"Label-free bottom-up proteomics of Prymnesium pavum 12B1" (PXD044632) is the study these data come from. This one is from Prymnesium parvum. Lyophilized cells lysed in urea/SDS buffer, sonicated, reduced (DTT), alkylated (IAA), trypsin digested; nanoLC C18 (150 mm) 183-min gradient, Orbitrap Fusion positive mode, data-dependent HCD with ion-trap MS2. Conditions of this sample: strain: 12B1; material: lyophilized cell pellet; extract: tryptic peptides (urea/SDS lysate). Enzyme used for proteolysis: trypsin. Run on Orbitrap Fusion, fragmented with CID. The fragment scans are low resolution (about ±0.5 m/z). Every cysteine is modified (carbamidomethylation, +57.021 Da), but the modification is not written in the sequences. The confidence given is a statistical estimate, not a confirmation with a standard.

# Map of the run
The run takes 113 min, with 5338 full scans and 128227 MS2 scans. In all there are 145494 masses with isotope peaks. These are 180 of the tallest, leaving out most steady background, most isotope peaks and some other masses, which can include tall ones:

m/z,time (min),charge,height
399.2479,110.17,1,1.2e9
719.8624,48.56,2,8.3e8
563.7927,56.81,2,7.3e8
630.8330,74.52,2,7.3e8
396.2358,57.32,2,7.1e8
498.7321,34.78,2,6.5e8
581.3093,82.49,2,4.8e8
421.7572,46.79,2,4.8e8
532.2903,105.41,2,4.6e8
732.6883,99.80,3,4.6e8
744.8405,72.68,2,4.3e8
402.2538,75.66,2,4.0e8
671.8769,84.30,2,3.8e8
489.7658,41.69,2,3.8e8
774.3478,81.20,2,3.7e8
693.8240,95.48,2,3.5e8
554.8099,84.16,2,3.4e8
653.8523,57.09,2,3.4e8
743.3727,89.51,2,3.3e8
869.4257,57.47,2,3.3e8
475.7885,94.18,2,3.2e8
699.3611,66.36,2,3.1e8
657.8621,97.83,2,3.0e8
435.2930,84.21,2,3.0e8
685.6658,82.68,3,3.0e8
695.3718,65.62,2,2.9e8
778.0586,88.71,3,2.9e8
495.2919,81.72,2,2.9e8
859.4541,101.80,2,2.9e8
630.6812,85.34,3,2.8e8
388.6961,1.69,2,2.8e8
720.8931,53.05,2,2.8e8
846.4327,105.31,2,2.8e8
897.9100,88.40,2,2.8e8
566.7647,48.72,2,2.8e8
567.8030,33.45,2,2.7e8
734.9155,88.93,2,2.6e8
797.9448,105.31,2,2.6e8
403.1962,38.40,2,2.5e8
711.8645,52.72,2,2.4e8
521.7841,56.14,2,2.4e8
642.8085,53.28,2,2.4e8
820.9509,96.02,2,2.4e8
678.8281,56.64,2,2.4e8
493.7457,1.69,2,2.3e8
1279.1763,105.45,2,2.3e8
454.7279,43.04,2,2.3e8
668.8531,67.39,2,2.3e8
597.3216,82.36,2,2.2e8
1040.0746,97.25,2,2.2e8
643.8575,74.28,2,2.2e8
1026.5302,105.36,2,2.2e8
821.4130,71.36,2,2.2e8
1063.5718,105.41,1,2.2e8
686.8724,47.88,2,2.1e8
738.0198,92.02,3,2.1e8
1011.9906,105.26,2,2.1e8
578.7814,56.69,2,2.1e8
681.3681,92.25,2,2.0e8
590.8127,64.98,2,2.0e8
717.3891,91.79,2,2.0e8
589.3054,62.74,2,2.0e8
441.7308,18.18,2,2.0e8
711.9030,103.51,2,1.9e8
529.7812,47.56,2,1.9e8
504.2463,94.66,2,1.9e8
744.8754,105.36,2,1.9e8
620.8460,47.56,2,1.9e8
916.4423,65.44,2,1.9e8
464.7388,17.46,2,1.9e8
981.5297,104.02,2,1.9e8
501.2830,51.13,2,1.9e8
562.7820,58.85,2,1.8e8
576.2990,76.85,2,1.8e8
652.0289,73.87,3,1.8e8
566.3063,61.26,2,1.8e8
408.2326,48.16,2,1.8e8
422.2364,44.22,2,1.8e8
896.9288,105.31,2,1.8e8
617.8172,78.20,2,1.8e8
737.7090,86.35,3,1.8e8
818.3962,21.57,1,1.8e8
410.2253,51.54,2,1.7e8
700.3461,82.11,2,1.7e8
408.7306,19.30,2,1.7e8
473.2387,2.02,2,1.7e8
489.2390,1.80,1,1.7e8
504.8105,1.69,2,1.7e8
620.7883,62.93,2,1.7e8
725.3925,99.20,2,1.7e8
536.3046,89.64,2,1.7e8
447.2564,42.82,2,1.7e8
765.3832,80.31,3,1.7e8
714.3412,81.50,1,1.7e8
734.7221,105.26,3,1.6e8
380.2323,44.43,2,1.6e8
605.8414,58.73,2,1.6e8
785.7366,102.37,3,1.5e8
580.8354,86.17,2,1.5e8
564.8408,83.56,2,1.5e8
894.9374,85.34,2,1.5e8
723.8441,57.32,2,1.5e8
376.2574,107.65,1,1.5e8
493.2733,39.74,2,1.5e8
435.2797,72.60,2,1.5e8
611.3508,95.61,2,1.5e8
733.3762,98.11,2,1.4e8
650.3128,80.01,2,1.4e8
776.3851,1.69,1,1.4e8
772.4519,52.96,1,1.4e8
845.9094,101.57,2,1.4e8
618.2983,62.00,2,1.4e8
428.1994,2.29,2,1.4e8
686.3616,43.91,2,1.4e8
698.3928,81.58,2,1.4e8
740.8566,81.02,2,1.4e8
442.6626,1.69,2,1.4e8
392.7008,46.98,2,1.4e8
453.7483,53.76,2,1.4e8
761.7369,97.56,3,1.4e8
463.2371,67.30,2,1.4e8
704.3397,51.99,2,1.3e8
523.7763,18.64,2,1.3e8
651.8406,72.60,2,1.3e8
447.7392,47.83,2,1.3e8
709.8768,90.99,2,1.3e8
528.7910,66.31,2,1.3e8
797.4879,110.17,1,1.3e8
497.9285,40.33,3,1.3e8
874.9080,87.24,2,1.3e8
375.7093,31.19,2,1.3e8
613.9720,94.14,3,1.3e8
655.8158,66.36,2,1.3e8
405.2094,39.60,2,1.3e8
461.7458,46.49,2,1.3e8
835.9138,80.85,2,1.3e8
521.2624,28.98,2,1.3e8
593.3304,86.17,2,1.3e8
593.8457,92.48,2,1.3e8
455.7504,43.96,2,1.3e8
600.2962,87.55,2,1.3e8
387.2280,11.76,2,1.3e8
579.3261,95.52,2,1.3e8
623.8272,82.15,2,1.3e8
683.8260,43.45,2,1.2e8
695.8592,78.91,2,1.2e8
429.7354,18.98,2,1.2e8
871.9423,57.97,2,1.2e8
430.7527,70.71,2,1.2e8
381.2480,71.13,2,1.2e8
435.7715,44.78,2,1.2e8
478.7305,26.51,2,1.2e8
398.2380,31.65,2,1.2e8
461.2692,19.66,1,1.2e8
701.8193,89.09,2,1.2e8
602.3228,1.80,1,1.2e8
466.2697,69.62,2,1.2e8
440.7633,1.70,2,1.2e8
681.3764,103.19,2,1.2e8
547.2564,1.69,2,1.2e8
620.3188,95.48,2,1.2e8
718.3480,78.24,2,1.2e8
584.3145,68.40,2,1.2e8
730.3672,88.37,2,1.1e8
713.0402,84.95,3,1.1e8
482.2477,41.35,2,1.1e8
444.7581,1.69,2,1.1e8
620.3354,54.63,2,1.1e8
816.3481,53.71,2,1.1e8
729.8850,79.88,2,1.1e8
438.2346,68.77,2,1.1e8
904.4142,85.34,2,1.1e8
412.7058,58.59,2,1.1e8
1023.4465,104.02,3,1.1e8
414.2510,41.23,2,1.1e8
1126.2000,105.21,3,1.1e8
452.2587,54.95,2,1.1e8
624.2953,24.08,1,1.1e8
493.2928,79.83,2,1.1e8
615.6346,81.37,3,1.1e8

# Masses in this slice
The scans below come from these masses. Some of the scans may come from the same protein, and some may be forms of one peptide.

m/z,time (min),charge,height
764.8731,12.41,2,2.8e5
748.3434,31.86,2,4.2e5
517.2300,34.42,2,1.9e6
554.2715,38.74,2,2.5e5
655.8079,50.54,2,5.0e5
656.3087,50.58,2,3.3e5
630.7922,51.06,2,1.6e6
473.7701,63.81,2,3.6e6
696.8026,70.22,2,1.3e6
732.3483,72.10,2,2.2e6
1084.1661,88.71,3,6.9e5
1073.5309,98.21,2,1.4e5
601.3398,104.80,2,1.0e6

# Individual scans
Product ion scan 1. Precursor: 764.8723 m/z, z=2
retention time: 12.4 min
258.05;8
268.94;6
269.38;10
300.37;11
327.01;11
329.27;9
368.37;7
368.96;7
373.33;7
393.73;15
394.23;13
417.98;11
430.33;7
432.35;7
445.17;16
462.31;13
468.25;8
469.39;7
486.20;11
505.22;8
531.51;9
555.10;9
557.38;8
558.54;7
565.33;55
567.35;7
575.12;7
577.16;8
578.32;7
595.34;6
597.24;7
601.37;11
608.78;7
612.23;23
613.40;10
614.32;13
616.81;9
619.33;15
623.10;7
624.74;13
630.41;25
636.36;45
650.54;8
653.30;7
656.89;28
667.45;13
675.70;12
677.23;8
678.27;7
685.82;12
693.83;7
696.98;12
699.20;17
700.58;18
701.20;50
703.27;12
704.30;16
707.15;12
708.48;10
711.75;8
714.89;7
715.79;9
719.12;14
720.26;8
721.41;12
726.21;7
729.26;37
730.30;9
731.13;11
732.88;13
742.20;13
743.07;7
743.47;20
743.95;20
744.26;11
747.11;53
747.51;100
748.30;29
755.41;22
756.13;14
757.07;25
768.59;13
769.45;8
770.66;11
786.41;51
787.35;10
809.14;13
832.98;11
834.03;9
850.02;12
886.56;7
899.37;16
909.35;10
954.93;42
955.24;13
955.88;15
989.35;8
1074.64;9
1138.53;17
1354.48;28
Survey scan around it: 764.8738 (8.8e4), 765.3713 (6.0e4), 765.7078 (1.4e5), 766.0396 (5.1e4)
Fragment annotation: 373.33 -> y_3-18; 445.17 -> y_4-17; 462.31 -> y_4; 468.25 -> b_6-18; 486.20 -> b_6; 557.38 -> b_7; 630.41 -> y_6; 693.83 -> y_14^2+; 726.21 -> b_9-17; 729.26 -> y_15^2+; 743.47 -> b_9; 756.13 -> prec-18^2+; 786.41 -> y_7; 787.35 -> y_7 M+1; 899.37 -> b_10; 1138.53 -> b_13; 1354.48 -> b_15
Potential peptides:
1. AAQSGAAADRPAASER, very high, 99%

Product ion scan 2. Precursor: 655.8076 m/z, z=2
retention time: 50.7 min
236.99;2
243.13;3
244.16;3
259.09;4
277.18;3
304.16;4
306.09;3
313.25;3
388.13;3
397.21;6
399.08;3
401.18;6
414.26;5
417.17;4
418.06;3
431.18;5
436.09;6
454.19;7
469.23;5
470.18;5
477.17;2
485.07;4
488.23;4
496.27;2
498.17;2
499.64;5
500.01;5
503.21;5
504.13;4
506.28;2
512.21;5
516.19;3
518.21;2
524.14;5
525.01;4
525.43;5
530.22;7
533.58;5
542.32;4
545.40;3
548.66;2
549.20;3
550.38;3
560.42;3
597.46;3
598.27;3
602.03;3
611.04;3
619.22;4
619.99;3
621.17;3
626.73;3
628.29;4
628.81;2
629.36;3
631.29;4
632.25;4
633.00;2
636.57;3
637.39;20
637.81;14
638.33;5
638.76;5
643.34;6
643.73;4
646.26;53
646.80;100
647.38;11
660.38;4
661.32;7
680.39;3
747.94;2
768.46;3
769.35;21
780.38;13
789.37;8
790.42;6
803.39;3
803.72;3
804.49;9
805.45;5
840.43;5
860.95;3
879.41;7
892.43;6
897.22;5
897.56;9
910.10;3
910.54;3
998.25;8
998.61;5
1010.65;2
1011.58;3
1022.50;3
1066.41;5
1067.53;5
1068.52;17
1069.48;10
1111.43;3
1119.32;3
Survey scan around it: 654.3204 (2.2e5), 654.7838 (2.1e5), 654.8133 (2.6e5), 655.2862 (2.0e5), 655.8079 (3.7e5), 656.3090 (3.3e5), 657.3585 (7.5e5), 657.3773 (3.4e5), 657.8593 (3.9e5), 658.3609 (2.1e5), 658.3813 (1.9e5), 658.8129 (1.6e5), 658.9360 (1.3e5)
Fragment annotation: 306.09 -> y_2; 313.25 -> b_3; 397.21 -> b_4-17; 414.26 -> b_4; 469.23 -> y_3; 525.43 -> b_6-17; 542.32 -> b_6; 598.27 -> y_4; 646.80 -> prec-18^2+; 769.35 -> y_6; 840.43 -> y_7; 879.41 -> y_8-18; 897.56 -> y_8; 998.61 -> y_9
Potential peptides:
1. QALTGAGNEYMR, very high, 99%

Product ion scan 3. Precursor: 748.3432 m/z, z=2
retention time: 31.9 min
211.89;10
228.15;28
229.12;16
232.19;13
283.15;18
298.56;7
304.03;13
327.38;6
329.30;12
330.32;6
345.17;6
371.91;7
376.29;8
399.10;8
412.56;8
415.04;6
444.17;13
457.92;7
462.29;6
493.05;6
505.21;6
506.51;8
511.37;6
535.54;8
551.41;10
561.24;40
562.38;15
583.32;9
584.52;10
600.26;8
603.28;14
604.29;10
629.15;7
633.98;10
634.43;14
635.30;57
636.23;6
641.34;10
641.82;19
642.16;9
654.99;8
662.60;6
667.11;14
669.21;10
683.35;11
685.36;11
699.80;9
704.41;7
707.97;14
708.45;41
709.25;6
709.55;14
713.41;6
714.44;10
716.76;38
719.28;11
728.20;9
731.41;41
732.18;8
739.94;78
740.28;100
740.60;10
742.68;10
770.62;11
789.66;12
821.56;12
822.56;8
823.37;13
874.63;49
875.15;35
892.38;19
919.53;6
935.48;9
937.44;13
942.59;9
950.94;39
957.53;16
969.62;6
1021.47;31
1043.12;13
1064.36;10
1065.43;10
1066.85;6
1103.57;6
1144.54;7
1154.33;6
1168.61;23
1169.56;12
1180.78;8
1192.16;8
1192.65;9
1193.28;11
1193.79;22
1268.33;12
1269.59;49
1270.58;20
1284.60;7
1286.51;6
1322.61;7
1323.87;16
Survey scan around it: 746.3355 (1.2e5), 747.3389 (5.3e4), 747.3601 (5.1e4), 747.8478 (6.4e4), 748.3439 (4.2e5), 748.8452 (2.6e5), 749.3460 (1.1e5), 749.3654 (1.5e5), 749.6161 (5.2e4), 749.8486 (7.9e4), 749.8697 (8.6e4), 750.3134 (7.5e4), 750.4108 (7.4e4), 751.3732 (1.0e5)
Fragment annotation: 228.15 -> b_2; 304.03 -> y_2; 329.30 -> b_3; 415.04 -> y_3-18; 561.24 -> y_4; 562.38 -> y_4 M+1; 584.52 -> y_9^2+; 708.45 -> y_5; 709.25 -> y_5 M+1; 740.28 -> prec-17^2+; 821.56 -> y_6; 892.38 -> y_7; 935.48 -> b_8; 1192.65 -> b_10
Potential peptides:
1. VQTM(+15.99)QALM(+15.99)QEER, very high, 99%

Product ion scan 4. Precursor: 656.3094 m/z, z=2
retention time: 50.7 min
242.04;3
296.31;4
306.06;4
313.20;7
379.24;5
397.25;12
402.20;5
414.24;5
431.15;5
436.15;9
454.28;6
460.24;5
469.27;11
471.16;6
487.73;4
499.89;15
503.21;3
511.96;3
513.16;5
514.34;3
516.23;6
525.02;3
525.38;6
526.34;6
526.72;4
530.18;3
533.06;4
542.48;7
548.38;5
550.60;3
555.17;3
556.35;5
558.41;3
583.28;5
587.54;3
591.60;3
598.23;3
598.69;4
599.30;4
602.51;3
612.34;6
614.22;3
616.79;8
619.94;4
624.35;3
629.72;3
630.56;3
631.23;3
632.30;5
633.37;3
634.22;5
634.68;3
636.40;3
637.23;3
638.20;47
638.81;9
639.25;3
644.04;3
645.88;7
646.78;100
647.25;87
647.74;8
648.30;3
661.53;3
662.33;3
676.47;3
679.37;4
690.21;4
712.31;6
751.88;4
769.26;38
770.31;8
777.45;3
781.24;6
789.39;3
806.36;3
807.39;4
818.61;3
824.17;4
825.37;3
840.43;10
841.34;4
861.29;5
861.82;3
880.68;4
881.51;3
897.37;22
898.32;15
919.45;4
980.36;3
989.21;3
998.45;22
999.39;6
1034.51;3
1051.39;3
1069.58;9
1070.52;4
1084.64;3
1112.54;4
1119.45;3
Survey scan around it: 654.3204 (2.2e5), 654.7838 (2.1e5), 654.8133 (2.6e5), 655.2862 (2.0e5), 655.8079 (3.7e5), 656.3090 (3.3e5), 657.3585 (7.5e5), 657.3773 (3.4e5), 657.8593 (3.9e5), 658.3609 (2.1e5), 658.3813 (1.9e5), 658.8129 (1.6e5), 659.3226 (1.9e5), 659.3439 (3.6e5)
Fragment annotation: 313.20 -> b_3; 397.25 -> b_4-17; 414.24 -> b_4; 454.28 -> b_5-17; 469.27 -> y_3; 499.89 -> y_9^2+; 598.23 -> y_4; 599.30 -> b_7; 646.78 -> prec-18^2+; 712.31 -> y_5; 769.26 -> y_6; 770.31 -> y_6 M+1; 840.43 -> y_7; 841.34 -> y_7 M+1; 897.37 -> y_8; 898.32 -> y_8 M+1; 998.45 -> y_9; 999.39 -> y_9 M+1; 1119.45 -> b_11-17
Potential peptides:
1. QALTGAGNEYMR isolated at M+1, very high, 99%

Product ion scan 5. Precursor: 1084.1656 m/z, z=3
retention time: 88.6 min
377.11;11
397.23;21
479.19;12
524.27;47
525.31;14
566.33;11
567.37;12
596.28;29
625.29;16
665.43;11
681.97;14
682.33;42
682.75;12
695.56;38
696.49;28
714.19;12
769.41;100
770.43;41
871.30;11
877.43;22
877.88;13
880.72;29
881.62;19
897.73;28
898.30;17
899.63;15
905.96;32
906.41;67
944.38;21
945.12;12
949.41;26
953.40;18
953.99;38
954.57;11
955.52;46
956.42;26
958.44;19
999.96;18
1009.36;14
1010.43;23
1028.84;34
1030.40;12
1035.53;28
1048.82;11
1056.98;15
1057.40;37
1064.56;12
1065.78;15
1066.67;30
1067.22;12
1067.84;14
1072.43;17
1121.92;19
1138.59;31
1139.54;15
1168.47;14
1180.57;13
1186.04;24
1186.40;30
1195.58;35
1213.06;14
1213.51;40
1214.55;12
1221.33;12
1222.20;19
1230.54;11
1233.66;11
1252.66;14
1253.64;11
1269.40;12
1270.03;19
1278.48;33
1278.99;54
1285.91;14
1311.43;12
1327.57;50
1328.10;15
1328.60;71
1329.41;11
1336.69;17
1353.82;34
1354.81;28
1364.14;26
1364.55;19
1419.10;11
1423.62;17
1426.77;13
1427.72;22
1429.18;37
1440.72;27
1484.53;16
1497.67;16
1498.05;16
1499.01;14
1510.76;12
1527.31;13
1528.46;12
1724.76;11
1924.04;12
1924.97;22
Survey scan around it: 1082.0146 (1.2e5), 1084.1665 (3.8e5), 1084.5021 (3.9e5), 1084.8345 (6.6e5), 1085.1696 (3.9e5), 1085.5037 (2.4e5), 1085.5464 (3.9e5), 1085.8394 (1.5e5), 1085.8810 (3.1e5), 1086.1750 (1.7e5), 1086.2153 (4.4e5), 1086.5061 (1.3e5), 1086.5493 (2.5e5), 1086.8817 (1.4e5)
Fragment annotation: 377.11 -> y_3; 397.23 -> b_4; 524.27 -> y_4; 596.28 -> b_6; 625.29 -> y_5; 682.33 -> y_6; 695.56 -> b_7; 769.41 -> y_7; 770.43 -> y_7 M+1; 877.43 -> y_16^2+; 880.72 -> b_9; 881.62 -> b_9 M+1; 898.30 -> y_8; 905.96 -> y_17^2+; 949.41 -> y_18^2+; 955.52 -> y_9; 956.42 -> y_9 M+1; 999.96 -> y_19^2+; 1028.84 -> y_20^2+; 1057.40 -> y_21^2+; 1121.92 -> y_22^2+; 1138.59 -> b_11; 1139.54 -> b_11 M+1; 1186.40 -> y_23^2+; 1195.58 -> b_12; 1213.51 -> y_11; 1214.55 -> y_11 M+1; 1252.66 -> b_13; 1253.64 -> b_13 M+1; 1278.99 -> y_25^2+; 1327.57 -> y_12; 1328.10 -> y_26^2+; 1336.69 -> b_14-17; 1353.82 -> b_14; 1354.81 -> b_14 M+1; 1364.55 -> b_28^2+; 1426.77 -> y_13; 1427.72 -> y_28^2+; 1440.72 -> b_15; 1484.53 -> y_29^2+; 1497.67 -> b_16; 1924.04 -> b_20
Potential peptides:
1. AVLLQAVNAEEGGTSGPETVNEEGESGTFSDR, very high, 99%

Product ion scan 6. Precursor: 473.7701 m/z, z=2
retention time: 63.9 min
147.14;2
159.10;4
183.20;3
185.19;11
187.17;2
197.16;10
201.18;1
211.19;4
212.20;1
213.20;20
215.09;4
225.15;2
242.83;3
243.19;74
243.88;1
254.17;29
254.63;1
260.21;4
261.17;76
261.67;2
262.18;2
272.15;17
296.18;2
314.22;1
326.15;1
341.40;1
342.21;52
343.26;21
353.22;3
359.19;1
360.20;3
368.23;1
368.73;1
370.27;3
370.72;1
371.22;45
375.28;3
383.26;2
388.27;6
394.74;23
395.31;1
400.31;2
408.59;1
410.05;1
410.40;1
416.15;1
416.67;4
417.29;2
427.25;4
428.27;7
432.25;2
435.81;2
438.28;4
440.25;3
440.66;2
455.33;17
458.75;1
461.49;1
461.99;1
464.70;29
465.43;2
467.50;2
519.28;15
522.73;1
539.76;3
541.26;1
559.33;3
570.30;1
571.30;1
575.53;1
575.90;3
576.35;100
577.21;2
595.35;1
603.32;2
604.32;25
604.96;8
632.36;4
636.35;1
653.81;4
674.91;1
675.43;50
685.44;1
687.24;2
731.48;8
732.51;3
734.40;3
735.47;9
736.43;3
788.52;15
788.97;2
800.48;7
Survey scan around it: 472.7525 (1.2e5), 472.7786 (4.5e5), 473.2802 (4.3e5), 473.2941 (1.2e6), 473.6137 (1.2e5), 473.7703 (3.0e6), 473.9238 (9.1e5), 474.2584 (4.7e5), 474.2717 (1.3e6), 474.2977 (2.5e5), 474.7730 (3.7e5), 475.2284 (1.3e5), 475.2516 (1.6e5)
Fragment annotation: 147.14 -> y_1; 159.10 -> b_2; 243.19 -> y_2-17; 254.17 -> b_3-18; 260.21 -> y_2; 272.15 -> b_3; 353.22 -> b_4-18; 370.27 -> y_3-18; 371.22 -> b_4; 388.27 -> y_3; 394.74 -> y_7^2+; 428.27 -> b_5; 438.28 -> y_8^2+; 464.70 -> prec-18^2+; 519.28 -> y_4; 576.35 -> y_5; 577.21 -> y_5 M+1; 675.43 -> y_6; 788.52 -> y_7; 800.48 -> b_8
Potential peptides:
1. ASLVGMQLK, very high, 99%

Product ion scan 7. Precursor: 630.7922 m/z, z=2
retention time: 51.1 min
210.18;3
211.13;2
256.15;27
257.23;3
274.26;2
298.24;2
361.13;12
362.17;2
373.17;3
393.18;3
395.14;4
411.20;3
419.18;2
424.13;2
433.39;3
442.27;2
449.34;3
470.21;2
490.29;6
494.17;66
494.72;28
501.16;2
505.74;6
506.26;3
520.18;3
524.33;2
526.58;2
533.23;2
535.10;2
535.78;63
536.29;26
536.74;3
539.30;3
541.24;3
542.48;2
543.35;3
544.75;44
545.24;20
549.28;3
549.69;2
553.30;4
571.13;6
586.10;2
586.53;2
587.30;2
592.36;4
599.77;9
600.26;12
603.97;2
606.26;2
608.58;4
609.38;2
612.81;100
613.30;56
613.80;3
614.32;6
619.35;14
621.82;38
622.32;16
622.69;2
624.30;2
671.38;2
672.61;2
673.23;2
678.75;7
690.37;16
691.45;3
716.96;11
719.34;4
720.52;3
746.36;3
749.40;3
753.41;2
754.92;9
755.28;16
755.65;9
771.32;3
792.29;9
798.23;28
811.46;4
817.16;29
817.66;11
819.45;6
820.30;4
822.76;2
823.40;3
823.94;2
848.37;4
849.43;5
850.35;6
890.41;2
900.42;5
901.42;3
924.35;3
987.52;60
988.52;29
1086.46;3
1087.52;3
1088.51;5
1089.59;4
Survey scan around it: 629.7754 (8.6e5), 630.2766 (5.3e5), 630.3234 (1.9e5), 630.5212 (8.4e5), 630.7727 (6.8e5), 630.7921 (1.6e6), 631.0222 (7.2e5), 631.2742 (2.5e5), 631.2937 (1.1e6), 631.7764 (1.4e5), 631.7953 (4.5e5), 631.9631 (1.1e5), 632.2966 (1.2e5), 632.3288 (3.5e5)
Fragment annotation: 256.15 -> b_3-18; 274.26 -> b_3; 361.13 -> y_2; 362.17 -> y_2 M+1; 442.27 -> b_5; 490.29 -> y_3; 494.17 -> y_8^2+; 535.78 -> y_9-18^2+; 544.75 -> y_9^2+; 553.30 -> b_6-18; 619.35 -> y_4; 621.82 -> prec-18^2+; 624.30 -> b_7-18; 690.37 -> y_5; 691.45 -> y_5 M+1; 753.41 -> b_8-18; 771.32 -> b_8; 819.45 -> y_6; 820.30 -> y_6 M+1; 890.41 -> y_7; 900.42 -> b_9; 901.42 -> b_9 M+1; 987.52 -> y_8; 988.52 -> y_8 M+1; 1086.46 -> b_10; 1088.51 -> y_9; 1089.59 -> y_9 M+1
Potential peptides:
1. ATTPAEAEEWR, very high, 99%

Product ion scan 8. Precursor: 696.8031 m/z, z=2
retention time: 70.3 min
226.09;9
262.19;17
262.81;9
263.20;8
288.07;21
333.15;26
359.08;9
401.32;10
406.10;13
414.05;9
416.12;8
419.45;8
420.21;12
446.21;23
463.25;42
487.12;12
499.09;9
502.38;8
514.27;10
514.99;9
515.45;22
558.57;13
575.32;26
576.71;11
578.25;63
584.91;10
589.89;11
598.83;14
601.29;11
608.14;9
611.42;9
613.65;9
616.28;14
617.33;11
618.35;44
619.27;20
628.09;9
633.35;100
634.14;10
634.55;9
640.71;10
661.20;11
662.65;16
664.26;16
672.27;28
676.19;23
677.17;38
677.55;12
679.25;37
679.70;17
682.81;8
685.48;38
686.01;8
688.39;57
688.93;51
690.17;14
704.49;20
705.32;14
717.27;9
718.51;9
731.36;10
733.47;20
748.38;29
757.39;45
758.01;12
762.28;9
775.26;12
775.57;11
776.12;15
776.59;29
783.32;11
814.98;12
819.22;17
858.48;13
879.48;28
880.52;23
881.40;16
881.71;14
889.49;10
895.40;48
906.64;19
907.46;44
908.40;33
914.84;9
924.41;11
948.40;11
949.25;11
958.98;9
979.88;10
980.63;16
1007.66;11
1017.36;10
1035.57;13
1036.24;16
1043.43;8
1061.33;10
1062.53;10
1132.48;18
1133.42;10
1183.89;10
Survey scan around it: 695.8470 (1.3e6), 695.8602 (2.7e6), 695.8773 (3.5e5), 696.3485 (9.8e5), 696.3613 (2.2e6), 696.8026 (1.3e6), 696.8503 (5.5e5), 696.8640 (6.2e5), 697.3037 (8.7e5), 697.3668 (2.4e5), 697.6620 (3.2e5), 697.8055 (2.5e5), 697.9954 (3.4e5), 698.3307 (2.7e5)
Fragment annotation: 262.19 -> y_2; 288.07 -> b_3; 333.15 -> y_3; 359.08 -> b_4; 446.21 -> y_4; 487.12 -> b_5; 575.32 -> y_5
Potential peptides:
1. DGDAQMAEELASR, very high, 99%

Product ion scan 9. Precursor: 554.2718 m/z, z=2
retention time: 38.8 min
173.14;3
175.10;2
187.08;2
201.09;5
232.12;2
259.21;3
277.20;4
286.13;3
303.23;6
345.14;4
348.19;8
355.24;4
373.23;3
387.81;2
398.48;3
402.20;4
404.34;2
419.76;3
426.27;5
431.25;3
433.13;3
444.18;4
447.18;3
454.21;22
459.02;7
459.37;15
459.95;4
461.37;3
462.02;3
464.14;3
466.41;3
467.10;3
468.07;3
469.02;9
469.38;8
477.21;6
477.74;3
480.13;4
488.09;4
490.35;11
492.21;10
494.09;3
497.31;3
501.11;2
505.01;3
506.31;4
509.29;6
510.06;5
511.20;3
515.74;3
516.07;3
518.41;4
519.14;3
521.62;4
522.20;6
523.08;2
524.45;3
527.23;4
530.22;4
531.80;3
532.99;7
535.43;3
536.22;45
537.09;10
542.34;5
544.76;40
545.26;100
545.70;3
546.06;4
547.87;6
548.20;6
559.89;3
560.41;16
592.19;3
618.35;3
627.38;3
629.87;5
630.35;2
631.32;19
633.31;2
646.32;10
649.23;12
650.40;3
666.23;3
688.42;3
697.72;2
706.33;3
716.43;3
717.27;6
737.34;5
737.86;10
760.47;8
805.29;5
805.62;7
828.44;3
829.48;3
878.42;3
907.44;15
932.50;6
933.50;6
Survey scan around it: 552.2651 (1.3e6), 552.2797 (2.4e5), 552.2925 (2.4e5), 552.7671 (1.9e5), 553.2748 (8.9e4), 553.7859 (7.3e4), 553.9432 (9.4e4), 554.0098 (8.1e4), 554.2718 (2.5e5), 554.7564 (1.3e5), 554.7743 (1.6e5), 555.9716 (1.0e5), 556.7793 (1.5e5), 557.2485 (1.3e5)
Fragment annotation: 173.14 -> a_2; 175.10 -> y_1; 201.09 -> b_2; 303.23 -> y_2; 348.19 -> b_3; 402.20 -> y_3; 454.21 -> y_8^2+; 459.37 -> y_4; 477.21 -> b_4; 530.22 -> b_5-18; 542.34 -> y_5-18; 545.26 -> prec-18^2+; 548.20 -> b_5; 560.41 -> y_5; 631.32 -> y_6 or b_6-18; 649.23 -> b_6; 650.40 -> b_6 M+1; 688.42 -> b_7-18; 706.33 -> b_7; 760.47 -> y_7; 907.44 -> y_8; 933.50 -> b_9
Potential peptides:
1. AEFEATGVQR, very high, 99%

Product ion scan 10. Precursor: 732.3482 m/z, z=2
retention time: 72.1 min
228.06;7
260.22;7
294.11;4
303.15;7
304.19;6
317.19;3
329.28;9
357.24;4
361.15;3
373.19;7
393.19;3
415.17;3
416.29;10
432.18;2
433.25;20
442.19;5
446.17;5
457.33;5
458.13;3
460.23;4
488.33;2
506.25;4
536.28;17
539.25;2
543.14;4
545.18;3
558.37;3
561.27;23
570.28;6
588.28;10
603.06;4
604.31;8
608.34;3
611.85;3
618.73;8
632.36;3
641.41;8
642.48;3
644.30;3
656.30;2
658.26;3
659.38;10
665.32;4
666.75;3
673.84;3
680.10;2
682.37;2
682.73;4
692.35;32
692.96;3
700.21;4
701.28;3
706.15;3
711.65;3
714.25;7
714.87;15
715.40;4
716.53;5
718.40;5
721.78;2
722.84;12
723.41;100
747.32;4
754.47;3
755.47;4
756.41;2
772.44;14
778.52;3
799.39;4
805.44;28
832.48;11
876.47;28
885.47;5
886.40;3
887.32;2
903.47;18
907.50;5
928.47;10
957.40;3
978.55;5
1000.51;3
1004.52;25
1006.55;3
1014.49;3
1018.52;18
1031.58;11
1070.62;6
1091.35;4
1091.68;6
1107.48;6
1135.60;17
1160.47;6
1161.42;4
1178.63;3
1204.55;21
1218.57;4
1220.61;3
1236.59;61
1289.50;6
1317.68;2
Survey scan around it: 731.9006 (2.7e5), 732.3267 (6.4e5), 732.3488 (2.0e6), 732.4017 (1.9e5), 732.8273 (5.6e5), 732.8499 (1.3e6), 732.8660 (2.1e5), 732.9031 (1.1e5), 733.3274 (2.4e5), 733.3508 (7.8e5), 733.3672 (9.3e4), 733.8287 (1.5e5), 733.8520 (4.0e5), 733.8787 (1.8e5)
Compared with scan 3, this peptide measures about 31.99 Da lighter. Recurring here: scan 3's b_3, y_2 and y_4. Moved by the same mass: scan 3's b_8 to 903.47.
Fragment annotation: 304.19 -> y_2; 329.28 -> b_3; 416.29 -> y_3-17; 432.18 -> a_4; 433.25 -> y_3; 442.19 -> b_4-18; 460.23 -> b_4; 561.27 -> y_4; 570.28 -> b_5-18; 588.28 -> b_5; 618.73 -> y_10^2+; 641.41 -> b_6-18; 659.38 -> b_6; 692.35 -> y_5; 723.41 -> prec-18^2+; 754.47 -> b_7-18; 755.47 -> b_7-17; 756.41 -> b_7-17 M+1; 772.44 -> b_7; 805.44 -> y_6; 876.47 -> y_7; 885.47 -> b_8-18; 903.47 -> b_8; 1004.52 -> y_8; 1014.49 -> b_9-17; 1031.58 -> b_9; 1135.60 -> y_9; 1218.57 -> y_10-18; 1236.59 -> y_10
Potential peptides:
1. VQTMQALMQEER, very high, 99%

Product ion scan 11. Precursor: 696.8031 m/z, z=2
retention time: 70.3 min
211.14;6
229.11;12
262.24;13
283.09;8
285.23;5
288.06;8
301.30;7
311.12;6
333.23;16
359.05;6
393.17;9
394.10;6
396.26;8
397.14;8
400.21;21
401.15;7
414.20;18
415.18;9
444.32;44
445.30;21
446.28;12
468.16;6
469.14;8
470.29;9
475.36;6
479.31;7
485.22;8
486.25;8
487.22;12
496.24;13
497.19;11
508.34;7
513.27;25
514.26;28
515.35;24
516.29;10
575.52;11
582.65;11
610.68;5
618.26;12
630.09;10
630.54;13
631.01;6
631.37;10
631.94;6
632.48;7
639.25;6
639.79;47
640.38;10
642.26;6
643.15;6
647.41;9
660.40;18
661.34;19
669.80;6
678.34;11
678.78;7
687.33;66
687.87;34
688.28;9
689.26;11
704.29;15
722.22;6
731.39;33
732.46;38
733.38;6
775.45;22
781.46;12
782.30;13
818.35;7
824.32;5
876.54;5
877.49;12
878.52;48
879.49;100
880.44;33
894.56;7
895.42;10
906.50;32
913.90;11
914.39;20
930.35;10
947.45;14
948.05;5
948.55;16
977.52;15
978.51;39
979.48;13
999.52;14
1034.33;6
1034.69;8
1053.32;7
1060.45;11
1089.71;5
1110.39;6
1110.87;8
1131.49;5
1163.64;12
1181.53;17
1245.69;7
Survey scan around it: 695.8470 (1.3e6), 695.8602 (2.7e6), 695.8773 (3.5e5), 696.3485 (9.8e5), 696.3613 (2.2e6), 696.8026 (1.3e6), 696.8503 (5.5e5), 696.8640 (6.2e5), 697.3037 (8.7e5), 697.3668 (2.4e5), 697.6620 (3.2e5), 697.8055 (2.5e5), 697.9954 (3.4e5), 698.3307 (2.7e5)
Same precursor as scan 8 and at about the same time. Shared peaks include that scan's b_3, b_4, b_5, y_2, y_3 and y_5.
Fragment annotation: 262.24 -> y_2; 288.06 -> b_3; 333.23 -> y_3; 359.05 -> b_4; 469.14 -> b_5-18; 470.29 -> b_5-17; 487.22 -> b_5; 575.52 -> y_5; 618.26 -> b_6; 639.79 -> y_12^2+; 687.87 -> prec-18^2+; 689.26 -> b_7; 704.29 -> y_6; 775.45 -> y_7; 818.35 -> b_8; 906.50 -> y_8; 930.35 -> b_9-17; 947.45 -> b_9; 1034.69 -> y_9; 1060.45 -> b_10; 1131.49 -> b_11
Potential peptides:
1. DGDAQMAEELASR, very high, 99%

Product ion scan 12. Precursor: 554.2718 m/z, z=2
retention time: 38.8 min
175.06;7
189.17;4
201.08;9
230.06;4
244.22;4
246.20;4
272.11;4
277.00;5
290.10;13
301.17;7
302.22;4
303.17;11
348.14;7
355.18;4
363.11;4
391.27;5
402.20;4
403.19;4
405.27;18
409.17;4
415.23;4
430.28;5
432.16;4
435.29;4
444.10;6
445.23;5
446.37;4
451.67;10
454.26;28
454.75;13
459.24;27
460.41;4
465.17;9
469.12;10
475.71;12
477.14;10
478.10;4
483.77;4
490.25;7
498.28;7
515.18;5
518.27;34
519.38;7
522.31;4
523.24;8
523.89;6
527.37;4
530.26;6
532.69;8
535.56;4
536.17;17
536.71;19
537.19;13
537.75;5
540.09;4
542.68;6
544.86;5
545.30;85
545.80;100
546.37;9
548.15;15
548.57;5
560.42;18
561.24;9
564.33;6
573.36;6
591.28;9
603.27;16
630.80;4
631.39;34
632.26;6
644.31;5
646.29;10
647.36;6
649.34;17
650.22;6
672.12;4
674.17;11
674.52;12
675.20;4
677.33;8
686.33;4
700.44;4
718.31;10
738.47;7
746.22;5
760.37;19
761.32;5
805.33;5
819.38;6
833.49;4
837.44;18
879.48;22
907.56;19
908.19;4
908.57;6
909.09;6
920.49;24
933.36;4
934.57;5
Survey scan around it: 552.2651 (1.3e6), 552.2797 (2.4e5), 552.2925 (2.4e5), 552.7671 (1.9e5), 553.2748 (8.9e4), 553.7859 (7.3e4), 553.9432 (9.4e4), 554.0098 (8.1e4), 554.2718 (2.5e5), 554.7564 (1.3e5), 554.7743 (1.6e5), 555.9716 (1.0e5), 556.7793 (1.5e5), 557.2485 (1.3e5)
The same precursor as scan 9 and at about the same time. Recurring here: that scan's b_9, y_1, y_2, y_3, y_5, y_7, y_8 and y_8^2+.
Fragment annotation: 175.06 -> y_1; 201.08 -> b_2; 303.17 -> y_2; 348.14 -> b_3; 402.20 -> y_3; 454.26 -> y_8^2+; 459.24 -> y_4 or b_4-18; 477.14 -> b_4; 478.10 -> b_4 M+1; 530.26 -> b_5-18; 545.30 -> prec-18^2+; 548.15 -> b_5; 560.42 -> y_5; 561.24 -> y_5 M+1; 631.39 -> y_6; 632.26 -> y_6 M+1; 649.34 -> b_6; 650.22 -> b_6 M+1; 760.37 -> y_7; 761.32 -> y_7 M+1; 805.33 -> b_8; 907.56 -> y_8; 933.36 -> b_9
Potential peptides:
1. AEFEATGVQR, very high, 99%

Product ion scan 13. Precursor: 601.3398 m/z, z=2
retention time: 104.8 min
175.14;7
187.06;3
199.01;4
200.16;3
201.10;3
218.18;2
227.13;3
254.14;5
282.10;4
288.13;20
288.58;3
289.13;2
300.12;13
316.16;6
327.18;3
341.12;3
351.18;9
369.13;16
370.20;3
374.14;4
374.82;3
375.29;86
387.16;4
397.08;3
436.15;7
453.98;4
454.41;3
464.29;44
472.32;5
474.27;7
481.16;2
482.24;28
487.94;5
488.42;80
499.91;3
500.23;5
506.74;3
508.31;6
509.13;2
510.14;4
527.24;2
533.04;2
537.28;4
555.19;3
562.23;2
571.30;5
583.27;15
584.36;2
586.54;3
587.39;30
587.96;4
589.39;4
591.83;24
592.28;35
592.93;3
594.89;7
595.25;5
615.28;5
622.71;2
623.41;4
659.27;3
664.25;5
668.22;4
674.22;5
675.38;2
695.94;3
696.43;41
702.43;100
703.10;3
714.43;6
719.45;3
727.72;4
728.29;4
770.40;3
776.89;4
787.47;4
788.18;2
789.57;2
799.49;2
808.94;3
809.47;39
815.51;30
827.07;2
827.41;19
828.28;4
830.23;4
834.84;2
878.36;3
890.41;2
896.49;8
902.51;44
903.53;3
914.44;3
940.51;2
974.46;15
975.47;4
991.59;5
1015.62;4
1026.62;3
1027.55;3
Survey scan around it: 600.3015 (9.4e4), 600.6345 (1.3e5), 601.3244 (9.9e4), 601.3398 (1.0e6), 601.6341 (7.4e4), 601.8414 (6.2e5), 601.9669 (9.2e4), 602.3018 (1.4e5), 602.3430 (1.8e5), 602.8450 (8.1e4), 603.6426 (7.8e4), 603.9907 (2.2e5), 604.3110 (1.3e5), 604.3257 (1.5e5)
Fragment annotation: 175.14 -> y_1; 187.06 -> b_2; 282.10 -> b_3-18; 288.13 -> y_2; 300.12 -> b_3; 369.13 -> b_4-18; 370.20 -> b_4-18 M+1; 375.29 -> y_3; 387.16 -> b_4; 482.24 -> b_5-18; 488.42 -> y_4; 500.23 -> b_5; 587.39 -> y_5; 592.28 -> prec-18^2+; 615.28 -> b_6; 696.43 -> b_7-18; 702.43 -> y_6; 714.43 -> b_7; 809.47 -> b_8-18; 815.51 -> y_7; 827.41 -> b_8; 828.28 -> b_8 M+1; 896.49 -> b_9-18; 902.51 -> y_8; 903.53 -> y_8 M+1; 914.44 -> b_9; 1015.62 -> y_9; 1027.55 -> b_10
Potential peptides:
1. EGLSLDVLSLR, very high, 99%

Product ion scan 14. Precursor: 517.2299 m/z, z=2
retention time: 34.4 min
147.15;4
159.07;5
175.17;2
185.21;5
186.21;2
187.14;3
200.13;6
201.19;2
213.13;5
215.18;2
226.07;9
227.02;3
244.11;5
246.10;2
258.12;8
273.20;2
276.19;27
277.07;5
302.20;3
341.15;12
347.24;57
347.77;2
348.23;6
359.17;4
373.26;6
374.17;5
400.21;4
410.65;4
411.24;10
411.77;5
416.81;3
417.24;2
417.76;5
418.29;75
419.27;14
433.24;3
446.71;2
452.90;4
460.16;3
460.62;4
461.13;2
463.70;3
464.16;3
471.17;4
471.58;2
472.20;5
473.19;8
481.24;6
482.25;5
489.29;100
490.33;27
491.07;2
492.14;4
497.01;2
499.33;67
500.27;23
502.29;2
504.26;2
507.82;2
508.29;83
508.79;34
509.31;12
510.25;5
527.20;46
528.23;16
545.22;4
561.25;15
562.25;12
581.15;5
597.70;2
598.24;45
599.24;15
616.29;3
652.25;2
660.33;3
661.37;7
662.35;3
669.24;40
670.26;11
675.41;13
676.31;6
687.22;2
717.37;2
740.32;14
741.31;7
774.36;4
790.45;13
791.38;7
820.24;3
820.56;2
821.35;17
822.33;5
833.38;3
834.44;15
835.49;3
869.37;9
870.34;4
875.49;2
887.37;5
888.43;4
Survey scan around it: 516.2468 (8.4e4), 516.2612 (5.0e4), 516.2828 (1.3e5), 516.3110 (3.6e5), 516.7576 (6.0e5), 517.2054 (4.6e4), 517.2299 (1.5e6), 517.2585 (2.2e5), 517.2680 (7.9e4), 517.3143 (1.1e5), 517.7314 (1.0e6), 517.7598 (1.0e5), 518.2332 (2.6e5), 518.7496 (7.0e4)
Fragment annotation: 147.15 -> y_1; 159.07 -> W immonium; 226.07 -> b_2-18; 244.11 -> b_2; 276.19 -> y_2; 341.15 -> b_3-18; 347.24 -> y_3; 359.17 -> b_3; 418.29 -> y_4; 419.27 -> y_4 M+1; 489.29 -> y_5; 490.33 -> y_5 M+1; 508.29 -> prec-18^2+; 527.20 -> b_4-18; 545.22 -> b_4; 598.24 -> b_5-18; 616.29 -> b_5; 669.24 -> b_6-18; 675.41 -> y_6; 676.31 -> y_6 M+1; 687.22 -> b_6; 740.32 -> b_7-18; 790.45 -> y_7; 791.38 -> y_7 M+1; 869.37 -> b_8-18; 887.37 -> b_8
Potential peptides:
1. ENDWAAAEK, very high, 99%

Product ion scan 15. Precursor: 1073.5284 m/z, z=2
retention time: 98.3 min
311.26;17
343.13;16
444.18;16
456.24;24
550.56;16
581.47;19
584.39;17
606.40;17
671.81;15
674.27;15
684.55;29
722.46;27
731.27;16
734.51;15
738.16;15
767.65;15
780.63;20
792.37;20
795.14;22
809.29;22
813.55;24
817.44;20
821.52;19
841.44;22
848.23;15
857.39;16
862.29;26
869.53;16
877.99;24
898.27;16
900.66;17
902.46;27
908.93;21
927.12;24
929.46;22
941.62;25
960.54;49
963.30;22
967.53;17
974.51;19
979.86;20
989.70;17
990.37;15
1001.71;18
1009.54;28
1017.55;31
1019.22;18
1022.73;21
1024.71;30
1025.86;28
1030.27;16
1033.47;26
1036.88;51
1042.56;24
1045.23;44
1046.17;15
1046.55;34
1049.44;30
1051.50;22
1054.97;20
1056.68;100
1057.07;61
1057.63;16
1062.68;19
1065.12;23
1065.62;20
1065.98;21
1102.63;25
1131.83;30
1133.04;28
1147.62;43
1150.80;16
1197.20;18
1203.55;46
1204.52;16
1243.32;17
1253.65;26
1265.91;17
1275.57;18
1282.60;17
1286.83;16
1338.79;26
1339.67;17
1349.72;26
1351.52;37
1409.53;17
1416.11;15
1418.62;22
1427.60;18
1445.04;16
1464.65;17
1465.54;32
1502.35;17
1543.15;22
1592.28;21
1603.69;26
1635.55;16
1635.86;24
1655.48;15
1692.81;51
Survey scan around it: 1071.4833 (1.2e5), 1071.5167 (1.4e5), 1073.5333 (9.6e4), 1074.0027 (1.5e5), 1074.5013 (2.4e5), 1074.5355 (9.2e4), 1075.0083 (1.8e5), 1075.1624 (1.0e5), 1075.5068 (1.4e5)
Fragment annotation: none made
Potential peptides: no peptide assigned

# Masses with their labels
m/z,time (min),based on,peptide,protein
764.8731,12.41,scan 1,AAQSGAAADRPAASER,EF-hand domain-containing protein (A0AB34K7X4)
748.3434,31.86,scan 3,VQTM(+15.99)QALM(+15.99)QEER,PH domain-containing protein (A0AB34JLH7)
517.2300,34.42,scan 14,ENDWAAAEK,PH domain-containing protein (A0AB34JLH7)
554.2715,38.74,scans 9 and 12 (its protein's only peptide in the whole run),AEFEATGVQR,C2 domain-containing protein (A0AB34JJB2) (rests on one peptide)
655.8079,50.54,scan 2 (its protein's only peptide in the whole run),QALTGAGNEYMR,Uncharacterized protein (A0AB34JX16) (rests on one peptide)
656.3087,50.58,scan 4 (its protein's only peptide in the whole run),QALTGAGNEYMR isolated at M+1,Uncharacterized protein (A0AB34JX16) (rests on one peptide)
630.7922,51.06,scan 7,ATTPAEAEEWR,PH domain-containing protein (A0AB34JLH7)
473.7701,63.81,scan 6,ASLVGMQLK,Uncharacterized protein (A0AB34JLP6)
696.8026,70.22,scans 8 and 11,DGDAQMAEELASR,EF-hand domain-containing protein (A0AB34K7X4)
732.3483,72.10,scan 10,VQTMQALMQEER,PH domain-containing protein (A0AB34JLH7)
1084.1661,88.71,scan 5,AVLLQAVNAEEGGTSGPETVNEEGESGTFSDR,PH domain-containing protein (A0AB34JLH7)
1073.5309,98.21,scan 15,unknown,-
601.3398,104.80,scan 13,EGLSLDVLSLR,EF-hand domain-containing protein (A0AB34K7X4)

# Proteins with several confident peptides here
- Scans 1, 8, 11 and 13: 3 peptides of EF-hand domain-containing protein (AB1Y20_001298, A0AB34K7X4). These scans cover residues 20-32, 213-228 and 298-308 of its 346 residues.
- Scans 3, 5, 7, 10 and 14: 4 peptides of PH domain-containing protein (AB1Y20_021745, A0AB34JLH7). These scans cover residues 109-151, 534-542 and 560-571 of its 789 residues.